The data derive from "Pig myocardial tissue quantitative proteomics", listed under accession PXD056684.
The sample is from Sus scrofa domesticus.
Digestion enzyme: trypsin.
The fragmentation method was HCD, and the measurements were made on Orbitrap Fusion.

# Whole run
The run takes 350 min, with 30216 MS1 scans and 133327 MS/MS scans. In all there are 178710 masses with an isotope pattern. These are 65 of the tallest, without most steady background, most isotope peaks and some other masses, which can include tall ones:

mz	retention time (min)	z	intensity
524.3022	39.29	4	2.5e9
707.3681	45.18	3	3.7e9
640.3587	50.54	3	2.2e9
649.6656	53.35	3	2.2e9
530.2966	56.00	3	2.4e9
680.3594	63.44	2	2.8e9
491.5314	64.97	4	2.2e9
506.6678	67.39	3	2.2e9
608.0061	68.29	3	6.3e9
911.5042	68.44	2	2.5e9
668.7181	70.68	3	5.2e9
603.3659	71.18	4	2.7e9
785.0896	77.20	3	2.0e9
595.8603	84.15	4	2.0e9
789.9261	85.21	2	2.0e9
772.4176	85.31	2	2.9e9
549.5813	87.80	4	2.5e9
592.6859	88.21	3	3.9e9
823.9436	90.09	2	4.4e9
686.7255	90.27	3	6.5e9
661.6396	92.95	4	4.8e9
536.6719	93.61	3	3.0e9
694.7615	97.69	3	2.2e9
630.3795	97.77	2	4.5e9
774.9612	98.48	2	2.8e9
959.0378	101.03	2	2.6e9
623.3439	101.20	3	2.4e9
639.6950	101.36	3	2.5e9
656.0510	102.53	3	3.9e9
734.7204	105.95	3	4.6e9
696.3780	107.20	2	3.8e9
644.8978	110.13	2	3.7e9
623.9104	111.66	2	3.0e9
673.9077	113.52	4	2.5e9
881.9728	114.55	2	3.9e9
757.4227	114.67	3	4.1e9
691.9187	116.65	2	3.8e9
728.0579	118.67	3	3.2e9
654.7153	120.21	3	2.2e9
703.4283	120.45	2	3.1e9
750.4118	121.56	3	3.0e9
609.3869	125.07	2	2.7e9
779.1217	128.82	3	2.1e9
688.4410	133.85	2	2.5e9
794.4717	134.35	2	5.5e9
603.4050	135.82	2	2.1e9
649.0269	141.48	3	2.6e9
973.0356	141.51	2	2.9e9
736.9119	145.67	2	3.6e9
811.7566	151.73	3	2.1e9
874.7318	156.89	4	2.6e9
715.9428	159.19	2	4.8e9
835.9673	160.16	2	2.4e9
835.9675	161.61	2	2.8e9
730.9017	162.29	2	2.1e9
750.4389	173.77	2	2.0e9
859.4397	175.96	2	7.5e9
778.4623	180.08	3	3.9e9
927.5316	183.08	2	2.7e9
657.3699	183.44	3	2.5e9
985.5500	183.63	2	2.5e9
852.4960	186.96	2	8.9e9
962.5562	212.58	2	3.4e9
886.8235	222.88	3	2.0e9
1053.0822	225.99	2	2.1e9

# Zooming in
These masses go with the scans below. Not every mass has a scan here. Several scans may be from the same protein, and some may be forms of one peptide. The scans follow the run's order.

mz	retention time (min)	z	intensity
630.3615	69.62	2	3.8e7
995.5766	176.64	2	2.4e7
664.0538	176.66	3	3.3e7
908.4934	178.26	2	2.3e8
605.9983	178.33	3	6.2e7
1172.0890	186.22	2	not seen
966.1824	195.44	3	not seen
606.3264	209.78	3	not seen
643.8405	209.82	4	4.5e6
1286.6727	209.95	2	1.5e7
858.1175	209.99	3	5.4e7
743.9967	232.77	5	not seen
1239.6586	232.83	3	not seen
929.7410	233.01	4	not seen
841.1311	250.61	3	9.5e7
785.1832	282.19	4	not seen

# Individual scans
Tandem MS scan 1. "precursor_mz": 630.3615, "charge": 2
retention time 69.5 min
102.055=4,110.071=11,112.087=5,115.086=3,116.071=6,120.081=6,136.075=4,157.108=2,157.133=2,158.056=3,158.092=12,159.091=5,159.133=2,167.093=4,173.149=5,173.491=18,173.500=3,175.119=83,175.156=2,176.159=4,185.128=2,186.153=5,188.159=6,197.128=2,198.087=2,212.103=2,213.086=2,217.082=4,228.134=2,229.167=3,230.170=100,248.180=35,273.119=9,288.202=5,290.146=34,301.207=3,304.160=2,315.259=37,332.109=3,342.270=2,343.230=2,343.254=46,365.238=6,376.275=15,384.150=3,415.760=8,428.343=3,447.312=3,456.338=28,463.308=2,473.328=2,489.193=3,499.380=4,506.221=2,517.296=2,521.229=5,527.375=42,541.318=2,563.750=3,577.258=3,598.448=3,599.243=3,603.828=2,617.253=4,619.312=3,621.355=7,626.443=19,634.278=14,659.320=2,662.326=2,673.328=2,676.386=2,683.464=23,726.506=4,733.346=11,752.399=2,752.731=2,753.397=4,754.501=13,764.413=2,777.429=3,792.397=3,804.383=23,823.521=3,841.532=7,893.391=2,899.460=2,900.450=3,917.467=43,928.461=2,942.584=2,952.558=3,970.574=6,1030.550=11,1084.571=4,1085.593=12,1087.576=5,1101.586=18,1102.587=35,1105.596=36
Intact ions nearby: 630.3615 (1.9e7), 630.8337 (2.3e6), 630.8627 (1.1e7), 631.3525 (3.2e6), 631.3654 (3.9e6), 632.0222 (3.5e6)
Fragment ions: 175.12 = y1 +R | 290.15 = y2 +D | 506.22 = y4 +SE | 577.26 = y5 +A | 634.28 = y6 +G | 733.35 = y7 +V | 804.38 = y8 +A | 917.47 = y9 +L | 343.25 = b1 +(tmt)-I | 456.34 = b2 +L | 527.38 = b3 +A | 626.44 = b4 +V | 683.46 = b5 +G | 754.50 = b6 +A | 841.53 = b7 +S | 970.57 = b8 +E | 1085.59 = b9 +D | 157.11 = y1-H2O | 158.09 = y1-NH3 | 273.12 = y2-NH3 | 489.19 = y4-NH3 | 617.25 = y6-NH3 | 899.46 = y9-H2O | 823.52 = b7-H2O | 952.56 = b8-H2O | 315.26 = a1 | 428.34 = a2 | 499.38 = a3 | 598.45 = a4 | 726.51 = a6 | 942.58 = a8 | 621.36 = precursor-H2O++ | 157.13 = internal LA-CO | 185.13 = internal LA | 217.08 = internal SE | 228.13 = internal AVG | 332.11 = internal SED | 102.06 = imm E | 112.09 = imm R-NH3 | 230.17 = whole tag
Peptide matches: {"(tmt)-ILAVGASEDR": "high"}
Source protein: Acetyltransferase component of pyruvate dehydrogenase complex (A0A8D0S1U9)

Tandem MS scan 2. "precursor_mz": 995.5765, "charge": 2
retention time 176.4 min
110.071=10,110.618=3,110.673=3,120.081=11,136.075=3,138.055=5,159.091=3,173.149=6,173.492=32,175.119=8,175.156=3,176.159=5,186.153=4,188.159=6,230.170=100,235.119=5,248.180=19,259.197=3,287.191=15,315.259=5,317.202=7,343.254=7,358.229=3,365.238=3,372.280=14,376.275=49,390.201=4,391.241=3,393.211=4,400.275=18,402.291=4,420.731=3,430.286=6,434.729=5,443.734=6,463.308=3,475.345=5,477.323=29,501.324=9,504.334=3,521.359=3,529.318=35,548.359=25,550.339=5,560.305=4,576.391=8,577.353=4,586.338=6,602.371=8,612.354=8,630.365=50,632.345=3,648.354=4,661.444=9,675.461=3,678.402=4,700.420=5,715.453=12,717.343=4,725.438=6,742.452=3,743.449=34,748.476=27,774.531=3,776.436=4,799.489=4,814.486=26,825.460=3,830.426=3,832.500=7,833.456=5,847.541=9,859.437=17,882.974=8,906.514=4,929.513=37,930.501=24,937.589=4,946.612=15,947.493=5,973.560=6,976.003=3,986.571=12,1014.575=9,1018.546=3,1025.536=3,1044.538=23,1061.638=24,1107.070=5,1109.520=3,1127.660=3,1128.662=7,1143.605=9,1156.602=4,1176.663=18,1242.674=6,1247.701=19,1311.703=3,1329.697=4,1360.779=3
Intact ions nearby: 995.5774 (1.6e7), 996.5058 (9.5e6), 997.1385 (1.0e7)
Fragment ions: 376.28 = y1 +K(tmt) | 477.32 = y2 +T | 548.36 = y3 +A | 661.44 = y4 +L | 748.48 = y5 +S | 847.54 = y6 +V | 946.61 = y7 +V | 1061.64 = y8 +D | 1176.66 = y9 +N(deam) | 1247.70 = y10 +A | 1360.78 = y11 +I | 287.19 = b1 +(tmt)-G | 400.28 = b2 +L | 529.32 = b3 +E | 630.37 = b4 +T | 743.45 = b5 +I | 814.49 = b6 +A | 929.51 = b7 +N(deam) | 1044.54 = b8 +D | 1143.61 = b9 +V | 1242.67 = b10 +V | 1329.70 = b11 +S | 612.35 = b4-H2O | 725.44 = b5-H2O | 1311.70 = b11-H2O | 259.20 = a1 | 372.28 = a2 | 501.32 = a3 | 602.37 = a4 | 715.45 = a5 | 986.57 = precursor-H2O++ | 230.17 = whole tag
Peptide matches: {"(tmt)-GLETIAN(deam)DVVSLATK(tmt)": "high"}
Source protein: Acetyltransferase component of pyruvate dehydrogenase complex (A0A8D0S1U9)

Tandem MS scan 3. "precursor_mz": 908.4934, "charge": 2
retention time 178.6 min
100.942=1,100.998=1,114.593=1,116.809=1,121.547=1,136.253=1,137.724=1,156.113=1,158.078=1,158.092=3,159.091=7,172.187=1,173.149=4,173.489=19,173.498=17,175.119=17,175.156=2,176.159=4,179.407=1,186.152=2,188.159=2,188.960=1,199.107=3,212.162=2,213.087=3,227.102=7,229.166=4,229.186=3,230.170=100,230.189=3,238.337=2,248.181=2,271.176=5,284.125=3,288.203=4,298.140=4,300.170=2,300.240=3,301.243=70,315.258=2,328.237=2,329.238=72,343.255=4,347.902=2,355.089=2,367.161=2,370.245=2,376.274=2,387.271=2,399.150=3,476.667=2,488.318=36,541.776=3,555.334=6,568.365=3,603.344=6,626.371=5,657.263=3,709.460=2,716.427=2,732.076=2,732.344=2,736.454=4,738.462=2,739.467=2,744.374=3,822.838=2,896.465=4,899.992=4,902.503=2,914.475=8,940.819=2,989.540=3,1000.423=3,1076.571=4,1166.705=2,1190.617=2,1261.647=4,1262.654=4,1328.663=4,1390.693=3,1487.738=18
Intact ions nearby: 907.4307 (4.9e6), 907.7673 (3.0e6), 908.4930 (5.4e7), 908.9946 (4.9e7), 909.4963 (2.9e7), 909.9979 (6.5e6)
Fragment ions: 175.12 = y1 +R | 288.20 = y2 +I | 387.27 = y3 +V | 488.32 = y4 +T | 603.34 = y5 +D | 716.43 = y6 +L | 902.50 = y7 +W | 989.54 = y8 +S | 1076.57 = y9 +S | 1190.62 = y10 +N | 1261.65 = y11 +A | 1390.69 = y12 +E | 1487.74 = y13 +P | 744.37 = y13++ | 329.24 = b1 +(tmt)-V | 555.33 = b3 +PE | 626.37 = b4 +A | 914.48 = b7 +NSS | 1328.66 = b10 +WLD | 158.09 = y1-NH3 | 271.18 = y2-NH3 | 370.25 = y3-NH3 | 896.47 = b7-H2O | 301.24 = a1 | 199.11 = internal PE-CO | 227.10 = internal PE | 298.14 = internal PEA | 300.17 = internal WL | 159.09 = imm W | 230.17 = whole tag | 1262.65 = y11 M+1
Peptide matches: {"(tmt)-VPEANSSWLDTVIR": "high"}
Source protein: Acetyltransferase component of pyruvate dehydrogenase complex (A0A8D0S1U9)

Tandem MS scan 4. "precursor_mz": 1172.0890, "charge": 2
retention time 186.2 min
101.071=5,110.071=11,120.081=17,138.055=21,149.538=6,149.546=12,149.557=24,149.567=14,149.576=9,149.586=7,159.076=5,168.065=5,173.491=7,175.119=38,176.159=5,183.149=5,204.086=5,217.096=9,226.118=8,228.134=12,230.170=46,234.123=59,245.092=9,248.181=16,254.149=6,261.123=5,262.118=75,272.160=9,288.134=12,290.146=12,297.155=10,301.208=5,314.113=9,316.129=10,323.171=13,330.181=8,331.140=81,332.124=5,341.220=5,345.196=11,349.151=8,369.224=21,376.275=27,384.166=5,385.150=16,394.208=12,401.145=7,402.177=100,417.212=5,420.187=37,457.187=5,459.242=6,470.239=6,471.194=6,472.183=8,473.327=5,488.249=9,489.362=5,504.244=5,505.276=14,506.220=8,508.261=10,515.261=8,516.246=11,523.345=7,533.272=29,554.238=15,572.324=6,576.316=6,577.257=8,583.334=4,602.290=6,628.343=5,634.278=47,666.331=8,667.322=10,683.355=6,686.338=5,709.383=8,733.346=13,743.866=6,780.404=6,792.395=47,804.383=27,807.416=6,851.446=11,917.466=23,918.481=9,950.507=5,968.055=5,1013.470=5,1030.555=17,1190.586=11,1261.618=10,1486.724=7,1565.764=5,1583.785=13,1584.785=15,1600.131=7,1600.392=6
Against scan 1, this peptide measures about 1083.45 Da heavier. Shared peaks include that scan's y1, y2, y4, y5, y6, y7, y8 and y9.
Fragment ions: 175.12 = y1 +R | 290.15 = y2 +D | 506.22 = y4 +SE | 577.26 = y5 +A | 634.28 = y6 +G | 733.35 = y7 +V | 804.38 = y8 +A | 917.47 = y9 +L | 1030.56 = y10 +I | 1190.59 = y11 +C(cam) | 1261.62 = y12 +A | 1486.72 = y14 +PQ | 743.87 = y14++ | 1583.79 = y15 +P | 792.40 = y15++ | 262.12 = b2 +NF | 349.15 = b3 +S | 420.19 = b4 +A | 533.27 = b5 +I | 686.34 = y13-H2O++ | 1565.76 = y15-H2O | 245.09 = b2-NH3 | 331.14 = b3-H2O | 332.12 = b3-NH3 | 402.18 = b4-H2O | 515.26 = b5-H2O | 516.25 = b5-NH3 | 628.34 = b6-H2O | 234.12 = a2 | 505.28 = a5 | 159.08 = internal SA | 226.12 = internal PQ | 228.13 = internal IN | 254.15 = internal SAI-H2O | 272.16 = internal SAI | 297.16 = internal PQA | 323.17 = internal PPQ | 341.22 = internal IIN | 394.21 = internal PPQA | 457.19 = internal PQAC(cam) | 554.24 = internal PPQAC(cam) | 667.32 = internal PPQAC(cam)I | 683.36 = internal PQAC(cam)IL | 101.07 = imm Q | 120.08 = imm F | 1584.79 = y15 M+1
Peptide matches: {"NFSAIINPPQAC(cam)ILAVGASEDR": "high"}
Source protein: Acetyltransferase component of pyruvate dehydrogenase complex (A0A8D0S1U9)

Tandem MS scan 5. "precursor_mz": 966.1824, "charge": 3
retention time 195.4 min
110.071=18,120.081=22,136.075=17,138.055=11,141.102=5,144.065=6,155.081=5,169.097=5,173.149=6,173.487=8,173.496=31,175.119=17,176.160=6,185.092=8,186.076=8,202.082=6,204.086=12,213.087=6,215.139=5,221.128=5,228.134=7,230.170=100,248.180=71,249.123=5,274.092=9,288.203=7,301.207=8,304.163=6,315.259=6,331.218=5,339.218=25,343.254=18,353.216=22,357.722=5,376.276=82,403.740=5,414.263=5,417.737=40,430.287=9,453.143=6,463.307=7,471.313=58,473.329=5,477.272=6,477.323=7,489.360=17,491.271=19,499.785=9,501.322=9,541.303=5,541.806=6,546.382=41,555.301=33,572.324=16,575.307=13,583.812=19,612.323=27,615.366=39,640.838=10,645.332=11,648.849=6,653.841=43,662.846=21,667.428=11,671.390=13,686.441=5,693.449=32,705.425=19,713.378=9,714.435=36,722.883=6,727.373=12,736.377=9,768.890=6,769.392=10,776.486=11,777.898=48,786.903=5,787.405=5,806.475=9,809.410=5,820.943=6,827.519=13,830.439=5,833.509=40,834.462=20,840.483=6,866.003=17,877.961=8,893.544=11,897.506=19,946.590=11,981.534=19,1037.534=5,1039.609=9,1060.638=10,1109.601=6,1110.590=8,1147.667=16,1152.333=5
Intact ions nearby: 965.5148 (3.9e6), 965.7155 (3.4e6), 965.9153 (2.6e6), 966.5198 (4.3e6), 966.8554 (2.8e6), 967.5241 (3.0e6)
Fragment ions: 376.28 = y1 +K(tmt) | 489.36 = y2 +I | 546.38 = y3 +G | 693.45 = y4 +F | 840.48 = y5 +M(ox) | 897.51 = y6 +G | 343.25 = b1 +(tmt)-L | 471.31 = b2 +Q | 705.43 = b4 +PH | 353.22 = b4++ | 834.46 = b5 +E | 417.74 = b5++ | 981.53 = b6 +F | 491.27 = b6++ | 1109.60 = b7 +Q | 555.30 = b7++ | 583.81 = b8++ +G | 612.32 = b9++ +G | 662.85 = b10++ +T | 736.38 = b11++ +F | 786.90 = b12++ +T | 776.49 = y5-CH4SO | 833.51 = y6-CH4SO | 946.59 = y7-CH4SO | 1060.64 = y8-CH4SO | 1147.67 = y9-CH4SO | 653.84 = b10-H2O++ | 727.37 = b11-H2O++ | 777.90 = b12-H2O++ | 877.96 = b14-H2O++ | 315.26 = a1 | 806.48 = a5 | 202.08 = internal SN | 215.14 = internal TI | 221.13 = internal TF-CO | 228.13 = internal NL | 249.12 = internal TF | 110.07 = imm H | 120.08 = imm F | 230.17 = whole tag | 787.41 = b12++ M+1
Peptide matches: {"(tmt)-LQPHEFQGGTFTISNLGM(ox)FGIK(tmt)": "high"}
Source protein: Acetyltransferase component of pyruvate dehydrogenase complex (A0A8D0S1U9)

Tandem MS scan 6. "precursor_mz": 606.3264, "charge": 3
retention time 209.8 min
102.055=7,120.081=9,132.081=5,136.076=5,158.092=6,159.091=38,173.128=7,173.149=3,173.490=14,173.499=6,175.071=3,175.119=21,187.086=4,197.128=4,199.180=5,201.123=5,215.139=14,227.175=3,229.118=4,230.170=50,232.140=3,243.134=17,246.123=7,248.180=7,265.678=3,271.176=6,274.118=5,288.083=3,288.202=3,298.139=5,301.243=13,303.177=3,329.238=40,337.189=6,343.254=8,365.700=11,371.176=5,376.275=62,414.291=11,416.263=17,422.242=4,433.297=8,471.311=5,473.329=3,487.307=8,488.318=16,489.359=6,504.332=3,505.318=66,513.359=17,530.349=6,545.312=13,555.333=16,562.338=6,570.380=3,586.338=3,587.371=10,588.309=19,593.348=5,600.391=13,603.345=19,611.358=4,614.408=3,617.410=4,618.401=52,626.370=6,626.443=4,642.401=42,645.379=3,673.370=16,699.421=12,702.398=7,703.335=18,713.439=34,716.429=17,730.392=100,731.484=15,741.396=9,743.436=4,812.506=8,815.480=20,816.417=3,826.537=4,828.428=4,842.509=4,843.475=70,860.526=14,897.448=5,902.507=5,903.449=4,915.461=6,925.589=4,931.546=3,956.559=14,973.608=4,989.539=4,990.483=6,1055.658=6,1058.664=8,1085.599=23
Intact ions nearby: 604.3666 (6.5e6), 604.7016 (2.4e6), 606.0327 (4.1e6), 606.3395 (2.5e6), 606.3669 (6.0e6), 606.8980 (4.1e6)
Relative to scan 3, the neutral mass is about 0.99 Da heavier. Recurring here: that scan's b4, y1, y2, y4, y5, y6, y7 and y8. Moved by the same mass: that scan's b7 to 915.46.
Fragment ions: 175.12 = y1 +R | 288.20 = y2 +I | 488.32 = y4 +TV | 603.35 = y5 +D | 716.43 = y6 +L | 902.51 = y7 +W | 989.54 = y8 +S | 329.24 = b1 +(tmt)-V | 555.33 = b3 +PE | 626.37 = b4 +A | 741.40 = b5 +N(deam) | 828.43 = b6 +S | 915.46 = b7 +S | 158.09 = y1-NH3 | 271.18 = y2-NH3 | 897.45 = b7-H2O | 301.24 = a1 | 102.06 = imm E | 159.09 = imm W | 230.17 = whole tag
Peptide matches: {"(tmt)-VPEAN(deam)SSWLDTVIR": "high"}
Source protein: Acetyltransferase component of pyruvate dehydrogenase complex (A0A8D0S1U9)

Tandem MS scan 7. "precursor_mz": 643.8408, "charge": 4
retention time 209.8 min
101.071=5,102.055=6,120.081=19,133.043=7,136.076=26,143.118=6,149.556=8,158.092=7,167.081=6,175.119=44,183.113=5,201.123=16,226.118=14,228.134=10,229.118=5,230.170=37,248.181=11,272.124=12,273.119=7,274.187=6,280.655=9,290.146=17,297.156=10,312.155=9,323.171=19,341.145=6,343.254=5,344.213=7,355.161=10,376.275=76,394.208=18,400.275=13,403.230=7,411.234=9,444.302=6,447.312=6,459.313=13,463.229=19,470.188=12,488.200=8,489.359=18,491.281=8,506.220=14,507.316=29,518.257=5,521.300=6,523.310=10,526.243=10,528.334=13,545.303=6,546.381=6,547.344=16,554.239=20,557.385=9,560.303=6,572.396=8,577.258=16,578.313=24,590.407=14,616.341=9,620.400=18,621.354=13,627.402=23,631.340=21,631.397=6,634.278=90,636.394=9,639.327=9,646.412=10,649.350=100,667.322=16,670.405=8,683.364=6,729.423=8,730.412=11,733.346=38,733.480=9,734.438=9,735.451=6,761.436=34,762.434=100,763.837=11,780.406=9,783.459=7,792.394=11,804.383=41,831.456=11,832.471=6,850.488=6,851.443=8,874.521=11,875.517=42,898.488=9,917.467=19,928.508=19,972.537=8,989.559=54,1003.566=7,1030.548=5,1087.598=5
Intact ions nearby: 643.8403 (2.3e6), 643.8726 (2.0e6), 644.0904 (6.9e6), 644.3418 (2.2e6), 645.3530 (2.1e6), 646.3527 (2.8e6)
Compared with scan 4, this peptide measures about 229.17 Da heavier. Recurring here: scan 4's y4, y5, y6, y7, y8, y9, y10 and y15++. Shifted by that mass: scan 4's b2 to 491.28, b3 to 578.31, b4 to 649.35, b5 to 762.43.
Fragment ions: 175.12 = y1 +R | 290.15 = y2 +D | 506.22 = y4 +SE | 577.26 = y5 +A | 634.28 = y6 +G | 733.35 = y7 +V | 804.38 = y8 +A | 917.47 = y9 +L | 1030.55 = y10 +I | 792.39 = y15++ | 344.21 = b1 +(tmt)-N | 491.28 = b2 +F | 578.31 = b3 +S | 649.35 = b4 +A | 762.43 = b5 +I | 875.52 = b6 +I | 989.56 = b7 +N | 158.09 = y1-NH3 | 273.12 = y2-NH3 | 560.30 = b3-H2O | 631.34 = b4-H2O | 972.54 = b7-NH3 | 621.35 = a4 | 734.44 = a5 | 226.12 = internal PQ | 228.13 = internal IN | 297.16 = internal PQA | 323.17 = internal PPQ | 394.21 = internal PPQA | 554.24 = internal PPQAC(cam) | 667.32 = internal PPQAC(cam)I | 101.07 = imm Q | 102.06 = imm E | 120.08 = imm F | 133.04 = imm C(cam) | 230.17 = whole tag
Peptide matches: {"(tmt)-NFSAIINPPQAC(cam)ILAVGASEDR": "high"}
Source protein: Acetyltransferase component of pyruvate dehydrogenase complex (A0A8D0S1U9)
Apparently also in the isolation window: (tmt)-AVFVDLEPTVIDEVR, 3+, precursor 644.36. Ions: 274.19 = y2 | 400.28 = b2 | 403.23 = y3 | 518.26 = y4 | 547.34 = b3 | 646.41 = b4 | 730.41 = y6 | 761.44 = b5 | 831.46 = y7 | 874.52 = b6 | 928.51 = y8 | 1003.57 = b7

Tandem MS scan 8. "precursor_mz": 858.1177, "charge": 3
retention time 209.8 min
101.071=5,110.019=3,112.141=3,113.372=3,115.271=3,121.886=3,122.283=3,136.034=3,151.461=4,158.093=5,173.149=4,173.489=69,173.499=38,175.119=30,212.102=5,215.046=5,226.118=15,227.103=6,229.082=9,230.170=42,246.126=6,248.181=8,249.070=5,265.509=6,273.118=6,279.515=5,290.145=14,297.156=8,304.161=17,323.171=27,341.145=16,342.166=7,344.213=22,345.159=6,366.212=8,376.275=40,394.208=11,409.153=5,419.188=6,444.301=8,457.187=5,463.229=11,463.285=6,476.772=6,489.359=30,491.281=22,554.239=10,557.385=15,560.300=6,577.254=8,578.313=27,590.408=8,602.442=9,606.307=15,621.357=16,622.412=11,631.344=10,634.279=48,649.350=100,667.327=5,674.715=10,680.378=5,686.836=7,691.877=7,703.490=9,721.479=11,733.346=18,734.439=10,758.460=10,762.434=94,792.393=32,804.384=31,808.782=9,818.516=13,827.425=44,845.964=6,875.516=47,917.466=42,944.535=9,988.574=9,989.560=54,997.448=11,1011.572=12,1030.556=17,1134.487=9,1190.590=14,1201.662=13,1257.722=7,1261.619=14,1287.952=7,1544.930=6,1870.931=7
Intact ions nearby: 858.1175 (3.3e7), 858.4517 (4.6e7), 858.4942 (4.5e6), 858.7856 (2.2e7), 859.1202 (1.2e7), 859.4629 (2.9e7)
Same neutral mass as scan 7, at another charge and at about the same time. Recurring here: that scan's y2, y5, y6, y7, y8, y9, y10 and y15++.
Fragment ions: 175.12 = y1 +R | 290.15 = y2 +D | 419.19 = y3 +E | 577.25 = y5 +AS | 634.28 = y6 +G | 733.35 = y7 +V | 804.38 = y8 +A | 917.47 = y9 +L | 1030.56 = y10 +I | 1190.59 = y11 +C(cam) | 1261.62 = y12 +A | 792.39 = y15++ +PPQ | 344.21 = b1 +(tmt)-N | 491.28 = b2 +F | 578.31 = b3 +S | 649.35 = b4 +A | 762.43 = b5 +I | 875.52 = b6 +I | 989.56 = b7 +N | 158.09 = y1-NH3 | 273.12 = y2-NH3 | 560.30 = b3-H2O | 631.34 = b4-H2O | 463.29 = a2 | 621.36 = a4 | 734.44 = a5 | 212.10 = internal NP | 226.12 = internal PQ | 297.16 = internal PQA | 323.17 = internal PPQ | 345.16 = internal AC(cam)I | 394.21 = internal PPQA | 457.19 = internal PQAC(cam) | 554.24 = internal PPQAC(cam) | 667.33 = internal PPQAC(cam)I | 101.07 = imm Q | 230.17 = whole tag
Peptide matches: {"(tmt)-NFSAIINPPQAC(cam)ILAVGASEDR": "high"}
Source protein: Acetyltransferase component of pyruvate dehydrogenase complex (A0A8D0S1U9)

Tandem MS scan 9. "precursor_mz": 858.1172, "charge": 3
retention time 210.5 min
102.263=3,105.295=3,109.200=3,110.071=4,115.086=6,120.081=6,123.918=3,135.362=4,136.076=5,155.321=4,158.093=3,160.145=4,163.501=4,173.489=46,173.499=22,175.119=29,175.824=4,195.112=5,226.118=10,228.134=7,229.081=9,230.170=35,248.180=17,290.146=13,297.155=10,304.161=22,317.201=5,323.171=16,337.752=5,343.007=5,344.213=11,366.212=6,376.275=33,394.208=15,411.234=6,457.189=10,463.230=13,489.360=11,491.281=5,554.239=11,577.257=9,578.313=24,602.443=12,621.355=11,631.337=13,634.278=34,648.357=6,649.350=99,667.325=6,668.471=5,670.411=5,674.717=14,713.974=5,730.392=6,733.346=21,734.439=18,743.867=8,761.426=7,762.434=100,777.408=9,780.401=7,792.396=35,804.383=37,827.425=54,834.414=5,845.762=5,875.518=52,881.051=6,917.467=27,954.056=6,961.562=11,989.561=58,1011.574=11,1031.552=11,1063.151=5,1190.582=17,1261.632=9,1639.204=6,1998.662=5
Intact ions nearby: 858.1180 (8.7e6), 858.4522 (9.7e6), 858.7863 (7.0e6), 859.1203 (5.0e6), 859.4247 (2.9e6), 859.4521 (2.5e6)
Same precursor as scan 8. The peaks in common include scan 8's y2, y5, y6, y7, y8, y9, y11 and y15++.
Fragment ions: 175.12 = y1 +R | 290.15 = y2 +D | 577.26 = y5 +ASE | 634.28 = y6 +G | 733.35 = y7 +V | 804.38 = y8 +A | 917.47 = y9 +L | 1190.58 = y11 +C(cam)I | 743.87 = y14++ +PQA | 792.40 = y15++ +P | 344.21 = b1 +(tmt)-N | 491.28 = b2 +F | 578.31 = b3 +S | 649.35 = b4 +A | 762.43 = b5 +I | 875.52 = b6 +I | 989.56 = b7 +N | 158.09 = y1-NH3 | 631.34 = b4-H2O | 621.36 = a4 | 734.44 = a5 | 961.56 = a7 | 195.11 = internal PP | 226.12 = internal PQ | 228.13 = internal IN | 297.16 = internal PQA | 323.17 = internal PPQ | 394.21 = internal PPQA | 457.19 = internal PQAC(cam) | 554.24 = internal PPQAC(cam) | 667.33 = internal PPQAC(cam)I | 120.08 = imm F | 230.17 = whole tag
Peptide matches: {"(tmt)-NFSAIINPPQAC(cam)ILAVGASEDR": "high"}
Source protein: Acetyltransferase component of pyruvate dehydrogenase complex (A0A8D0S1U9)

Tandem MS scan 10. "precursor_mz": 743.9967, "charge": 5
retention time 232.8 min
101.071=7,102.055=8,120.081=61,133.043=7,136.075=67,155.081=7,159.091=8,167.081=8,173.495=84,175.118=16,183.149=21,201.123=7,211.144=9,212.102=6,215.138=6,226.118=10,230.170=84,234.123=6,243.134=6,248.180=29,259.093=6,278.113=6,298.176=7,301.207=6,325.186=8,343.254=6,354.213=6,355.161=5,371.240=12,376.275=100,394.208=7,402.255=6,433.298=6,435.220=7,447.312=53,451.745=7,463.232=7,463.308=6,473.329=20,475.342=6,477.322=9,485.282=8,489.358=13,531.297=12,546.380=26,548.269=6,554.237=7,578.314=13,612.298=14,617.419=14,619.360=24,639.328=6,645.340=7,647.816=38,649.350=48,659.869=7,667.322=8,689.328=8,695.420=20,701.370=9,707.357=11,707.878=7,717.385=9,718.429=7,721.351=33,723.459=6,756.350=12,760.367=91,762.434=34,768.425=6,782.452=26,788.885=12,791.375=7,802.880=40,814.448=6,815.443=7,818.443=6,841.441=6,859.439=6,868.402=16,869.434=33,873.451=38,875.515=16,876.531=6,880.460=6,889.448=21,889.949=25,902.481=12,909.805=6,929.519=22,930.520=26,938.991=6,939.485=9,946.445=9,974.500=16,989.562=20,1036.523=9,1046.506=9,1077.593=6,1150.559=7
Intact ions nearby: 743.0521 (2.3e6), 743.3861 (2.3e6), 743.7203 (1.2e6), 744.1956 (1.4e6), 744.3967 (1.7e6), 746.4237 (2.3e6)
Against scan 7, this peptide measures about 1143.61 Da heavier. Recurring here: scan 7's b3, b4, b5, b6 and b7.
Fragment ions: 376.28 = y1 +K(tmt) | 619.36 = y3 +NE | 902.48 = y6 +PAD | 451.75 = y6++ | 659.87 = y9++ +RLF | 717.39 = y10++ +D | 889.45 = y14++ | 938.99 = y15++ +V | 974.50 = y16++ +A | 909.81 = y23+++ | 578.31 = b3 +(tmt)-NFS | 649.35 = b4 +A | 762.43 = b5 +I | 875.52 = b6 +I | 989.56 = b7 +N | 394.21 = y5-H2O++ | 325.19 = internal INP | 554.24 = internal PPQAC(cam) | 667.32 = internal PPQAC(cam)I | 101.07 = imm Q | 102.06 = imm E | 120.08 = imm F | 133.04 = imm C(cam) | 230.17 = whole tag | 889.95 = y14++ M+1 | 939.49 = y15++ M+1
Peptide matches: {"(tmt)-NFSAIINPPQAC(cam)ILAVGASEDRLFPADNEK(tmt)": "fairly high"}
Source protein: Acetyltransferase component of pyruvate dehydrogenase complex (A0A8D0S1U9)
Apparently also in the isolation window: (tmt)-ATENDIYNFFSPLNPVR, 3+, precursor 742.72. Ions: 175.12 = y1 | 371.24 = y3 | 402.26 = b2 | 485.28 = y4 | 531.30 = b3 | 645.34 = b4 | 695.42 = y6 | 760.37 = b5 | 782.45 = y7 | 873.45 = b6 | 929.52 = y8 | 1150.56 = b8

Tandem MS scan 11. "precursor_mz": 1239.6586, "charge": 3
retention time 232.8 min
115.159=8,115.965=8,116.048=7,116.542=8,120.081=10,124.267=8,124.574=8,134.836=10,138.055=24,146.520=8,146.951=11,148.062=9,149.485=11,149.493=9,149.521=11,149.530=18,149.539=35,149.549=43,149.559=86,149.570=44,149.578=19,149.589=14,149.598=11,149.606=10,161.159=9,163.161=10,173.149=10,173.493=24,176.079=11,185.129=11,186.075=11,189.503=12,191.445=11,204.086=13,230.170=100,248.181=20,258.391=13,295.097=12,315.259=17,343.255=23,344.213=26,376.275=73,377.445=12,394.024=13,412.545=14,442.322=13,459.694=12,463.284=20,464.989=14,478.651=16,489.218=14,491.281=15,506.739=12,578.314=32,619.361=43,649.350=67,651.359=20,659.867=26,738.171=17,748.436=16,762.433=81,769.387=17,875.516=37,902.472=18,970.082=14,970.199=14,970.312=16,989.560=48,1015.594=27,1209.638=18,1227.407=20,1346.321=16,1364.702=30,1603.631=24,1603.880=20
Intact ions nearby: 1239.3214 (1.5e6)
Fragment ions: 376.28 = y1 +K(tmt) | 619.36 = y3 +NE | 902.47 = y6 +PAD | 659.87 = y9++ +RLF | 344.21 = b1 +(tmt)-N | 491.28 = b2 +F | 578.31 = b3 +S | 649.35 = b4 +A | 762.43 = b5 +I | 875.52 = b6 +I | 989.56 = b7 +N | 651.36 = y9-NH3++ | 463.28 = a2 | 120.08 = imm F | 230.17 = whole tag
Peptide matches: {"(tmt)-NFSAIINPPQAC(cam)ILAVGASEDRLFPADNEK(tmt) picked at isotope +1": "fairly high"}
Source protein: Acetyltransferase component of pyruvate dehydrogenase complex (A0A8D0S1U9)

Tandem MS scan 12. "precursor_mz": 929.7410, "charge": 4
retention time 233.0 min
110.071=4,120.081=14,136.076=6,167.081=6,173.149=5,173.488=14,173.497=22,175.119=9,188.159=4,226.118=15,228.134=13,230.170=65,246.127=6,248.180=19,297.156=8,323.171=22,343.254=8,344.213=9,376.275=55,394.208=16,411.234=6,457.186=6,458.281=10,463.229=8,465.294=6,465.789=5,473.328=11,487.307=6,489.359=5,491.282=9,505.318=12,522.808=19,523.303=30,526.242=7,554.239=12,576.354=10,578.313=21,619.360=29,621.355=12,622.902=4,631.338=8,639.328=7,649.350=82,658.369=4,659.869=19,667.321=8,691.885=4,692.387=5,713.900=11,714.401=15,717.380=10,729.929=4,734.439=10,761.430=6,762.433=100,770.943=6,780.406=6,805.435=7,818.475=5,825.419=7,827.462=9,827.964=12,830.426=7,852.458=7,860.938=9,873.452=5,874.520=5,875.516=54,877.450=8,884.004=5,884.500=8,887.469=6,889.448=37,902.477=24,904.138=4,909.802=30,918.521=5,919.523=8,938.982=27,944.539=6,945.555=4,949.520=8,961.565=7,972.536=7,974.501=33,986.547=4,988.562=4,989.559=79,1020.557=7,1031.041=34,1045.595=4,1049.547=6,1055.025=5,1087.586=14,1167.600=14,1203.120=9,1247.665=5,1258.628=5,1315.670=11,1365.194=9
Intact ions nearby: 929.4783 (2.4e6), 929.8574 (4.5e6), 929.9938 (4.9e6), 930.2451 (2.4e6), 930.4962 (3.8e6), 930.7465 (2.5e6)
Same neutral mass as scan 10, in a different charge state and at about the same time. Recurring here: scan 10's y3, y6, y9++, y10++, y14++, y15++, y16++ and y23+++.
Fragment ions: 376.28 = y1 +K(tmt) | 505.32 = y2 +E | 619.36 = y3 +N | 902.48 = y6 +PAD | 1049.55 = y7 +F | 659.87 = y9++ +RL | 717.38 = y10++ +D | 825.42 = y12++ +SE | 860.94 = y13++ +A | 889.45 = y14++ +G | 938.98 = y15++ +V | 974.50 = y16++ +A | 1031.04 = y17++ +L | 1087.59 = y18++ +I | 1167.60 = y19++ +C(cam) | 1203.12 = y20++ +A | 1315.67 = y22++ +PQ | 877.45 = y22+++ | 909.80 = y23+++ +P | 344.21 = b1 +(tmt)-N | 491.28 = b2 +F | 578.31 = b3 +S | 649.35 = b4 +A | 762.43 = b5 +I | 875.52 = b6 +I | 989.56 = b7 +N | 487.31 = y2-H2O | 394.21 = y5-H2O++ | 1258.63 = y21-NH3++ | 631.34 = b4-H2O | 972.54 = b7-NH3 | 621.36 = a4 | 734.44 = a5 | 961.57 = a7 | 226.12 = internal PQ | 228.13 = internal IN | 297.16 = internal PQA | 323.17 = internal PPQ | 457.19 = internal PQAC(cam) | 554.24 = internal PPQAC(cam) | 667.32 = internal PPQAC(cam)I | 120.08 = imm F | 230.17 = whole tag
Peptide matches: {"(tmt)-NFSAIINPPQAC(cam)ILAVGASEDRLFPADNEK(tmt)": "high"}
Source protein: Acetyltransferase component of pyruvate dehydrogenase complex (A0A8D0S1U9)

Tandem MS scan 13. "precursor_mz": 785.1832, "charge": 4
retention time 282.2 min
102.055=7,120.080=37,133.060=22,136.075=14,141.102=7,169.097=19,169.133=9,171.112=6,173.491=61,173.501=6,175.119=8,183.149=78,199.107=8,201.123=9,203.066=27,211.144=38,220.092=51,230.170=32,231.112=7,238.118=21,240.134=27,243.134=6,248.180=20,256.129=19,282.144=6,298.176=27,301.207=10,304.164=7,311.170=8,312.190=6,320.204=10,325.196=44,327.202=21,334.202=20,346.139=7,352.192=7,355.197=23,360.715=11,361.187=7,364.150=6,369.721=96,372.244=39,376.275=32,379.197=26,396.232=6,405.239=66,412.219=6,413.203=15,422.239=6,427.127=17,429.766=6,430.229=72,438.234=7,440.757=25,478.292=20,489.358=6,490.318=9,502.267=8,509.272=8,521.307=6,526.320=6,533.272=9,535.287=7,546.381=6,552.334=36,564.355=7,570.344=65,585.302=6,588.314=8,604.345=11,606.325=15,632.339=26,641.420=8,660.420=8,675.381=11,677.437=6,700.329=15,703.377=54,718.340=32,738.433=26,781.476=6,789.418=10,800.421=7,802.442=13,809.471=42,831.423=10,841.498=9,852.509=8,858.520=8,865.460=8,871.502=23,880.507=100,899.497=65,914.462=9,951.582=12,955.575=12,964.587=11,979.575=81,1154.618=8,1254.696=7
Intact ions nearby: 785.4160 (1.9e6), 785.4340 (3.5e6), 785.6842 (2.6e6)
Fragment ions: 133.06 = y1 +N | 220.09 = y2 +S | 430.23 = y4 +PI | 301.21 = b1 +(tmt)-A | 372.24 = b2 +A | 570.34 = b4 +PT | 738.43 = b6 +PA | 809.47 = b7 +A | 880.51 = b8 +A | 979.58 = b9 +V | 203.07 = y2-NH3 | 412.22 = y4-H2O | 413.20 = y4-NH3 | 552.33 = b4-H2O | 781.48 = a7 | 852.51 = a8 | 951.58 = a9 | 238.12 = internal PTG-H2O | 240.13 = internal PAA | 256.13 = internal PTG | 282.14 = internal PPS | 298.18 = internal VPT | 304.16 = internal GVF | 311.17 = internal PAAA | 346.14 = internal FTD-H2O | 355.20 = internal VPTG | 364.15 = internal FTD | 379.20 = internal PPPS | 422.24 = internal PGVAP | 438.23 = internal PTPAA | 502.27 = internal PTGVF | 509.27 = internal PTPAAA | 521.31 = internal PGVAPV | 533.27 = internal PPPSPG | 535.29 = internal PPSPGV | 120.08 = imm F | 230.17 = whole tag
Peptide matches: {"(tmt)-AAPTPAAAVPPPSPGVAPVPTGVFTDIPISN": "fairly high"}
Source protein: Acetyltransferase component of pyruvate dehydrogenase complex (A0A8D0S1U9)

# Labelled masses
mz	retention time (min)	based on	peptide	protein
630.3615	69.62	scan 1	(tmt)-ILAVGASEDR	Acetyltransferase component of pyruvate dehydrogenase complex (A0A8D0S1U9)
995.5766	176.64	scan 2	(tmt)-GLETIAN(deam)DVVSLATK(tmt)	Acetyltransferase component of pyruvate dehydrogenase complex (A0A8D0S1U9)
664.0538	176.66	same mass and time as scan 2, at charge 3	(tmt)-GLETIAN(deam)DVVSLATK(tmt)	Acetyltransferase component of pyruvate dehydrogenase complex (A0A8D0S1U9)
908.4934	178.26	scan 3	(tmt)-VPEANSSWLDTVIR	Acetyltransferase component of pyruvate dehydrogenase complex (A0A8D0S1U9)
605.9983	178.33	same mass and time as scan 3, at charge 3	(tmt)-VPEANSSWLDTVIR	Acetyltransferase component of pyruvate dehydrogenase complex (A0A8D0S1U9)
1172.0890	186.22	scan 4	NFSAIINPPQAC(cam)ILAVGASEDR	Acetyltransferase component of pyruvate dehydrogenase complex (A0A8D0S1U9)
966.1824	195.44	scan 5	(tmt)-LQPHEFQGGTFTISNLGM(ox)FGIK(tmt)	Acetyltransferase component of pyruvate dehydrogenase complex (A0A8D0S1U9)
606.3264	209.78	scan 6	(tmt)-VPEAN(deam)SSWLDTVIR	Acetyltransferase component of pyruvate dehydrogenase complex (A0A8D0S1U9)
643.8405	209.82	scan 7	(tmt)-NFSAIINPPQAC(cam)ILAVGASEDR	Acetyltransferase component of pyruvate dehydrogenase complex (A0A8D0S1U9)
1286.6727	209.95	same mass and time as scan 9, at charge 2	(tmt)-NFSAIINPPQAC(cam)ILAVGASEDR	Acetyltransferase component of pyruvate dehydrogenase complex (A0A8D0S1U9)
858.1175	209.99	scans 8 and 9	(tmt)-NFSAIINPPQAC(cam)ILAVGASEDR	Acetyltransferase component of pyruvate dehydrogenase complex (A0A8D0S1U9)
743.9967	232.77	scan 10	(tmt)-NFSAIINPPQAC(cam)ILAVGASEDRLFPADNEK(tmt)	Acetyltransferase component of pyruvate dehydrogenase complex (A0A8D0S1U9)
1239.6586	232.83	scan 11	(tmt)-NFSAIINPPQAC(cam)ILAVGASEDRLFPADNEK(tmt) picked at isotope +1	Acetyltransferase component of pyruvate dehydrogenase complex (A0A8D0S1U9)
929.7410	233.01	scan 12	(tmt)-NFSAIINPPQAC(cam)ILAVGASEDRLFPADNEK(tmt)	Acetyltransferase component of pyruvate dehydrogenase complex (A0A8D0S1U9)
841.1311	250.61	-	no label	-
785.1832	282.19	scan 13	(tmt)-AAPTPAAAVPPPSPGVAPVPTGVFTDIPISN	Acetyltransferase component of pyruvate dehydrogenase complex (A0A8D0S1U9)

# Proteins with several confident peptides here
- Scans 1, 2, 3, 4, 5, 6, 7, 8, 9, 10, 11, 12 and 13: 7 peptides of Acetyltransferase component of pyruvate dehydrogenase complex (A0A8D0S1U9). These scans cover residues 397-427, 491-504, 533-547 and 553-604 of its 647 residues.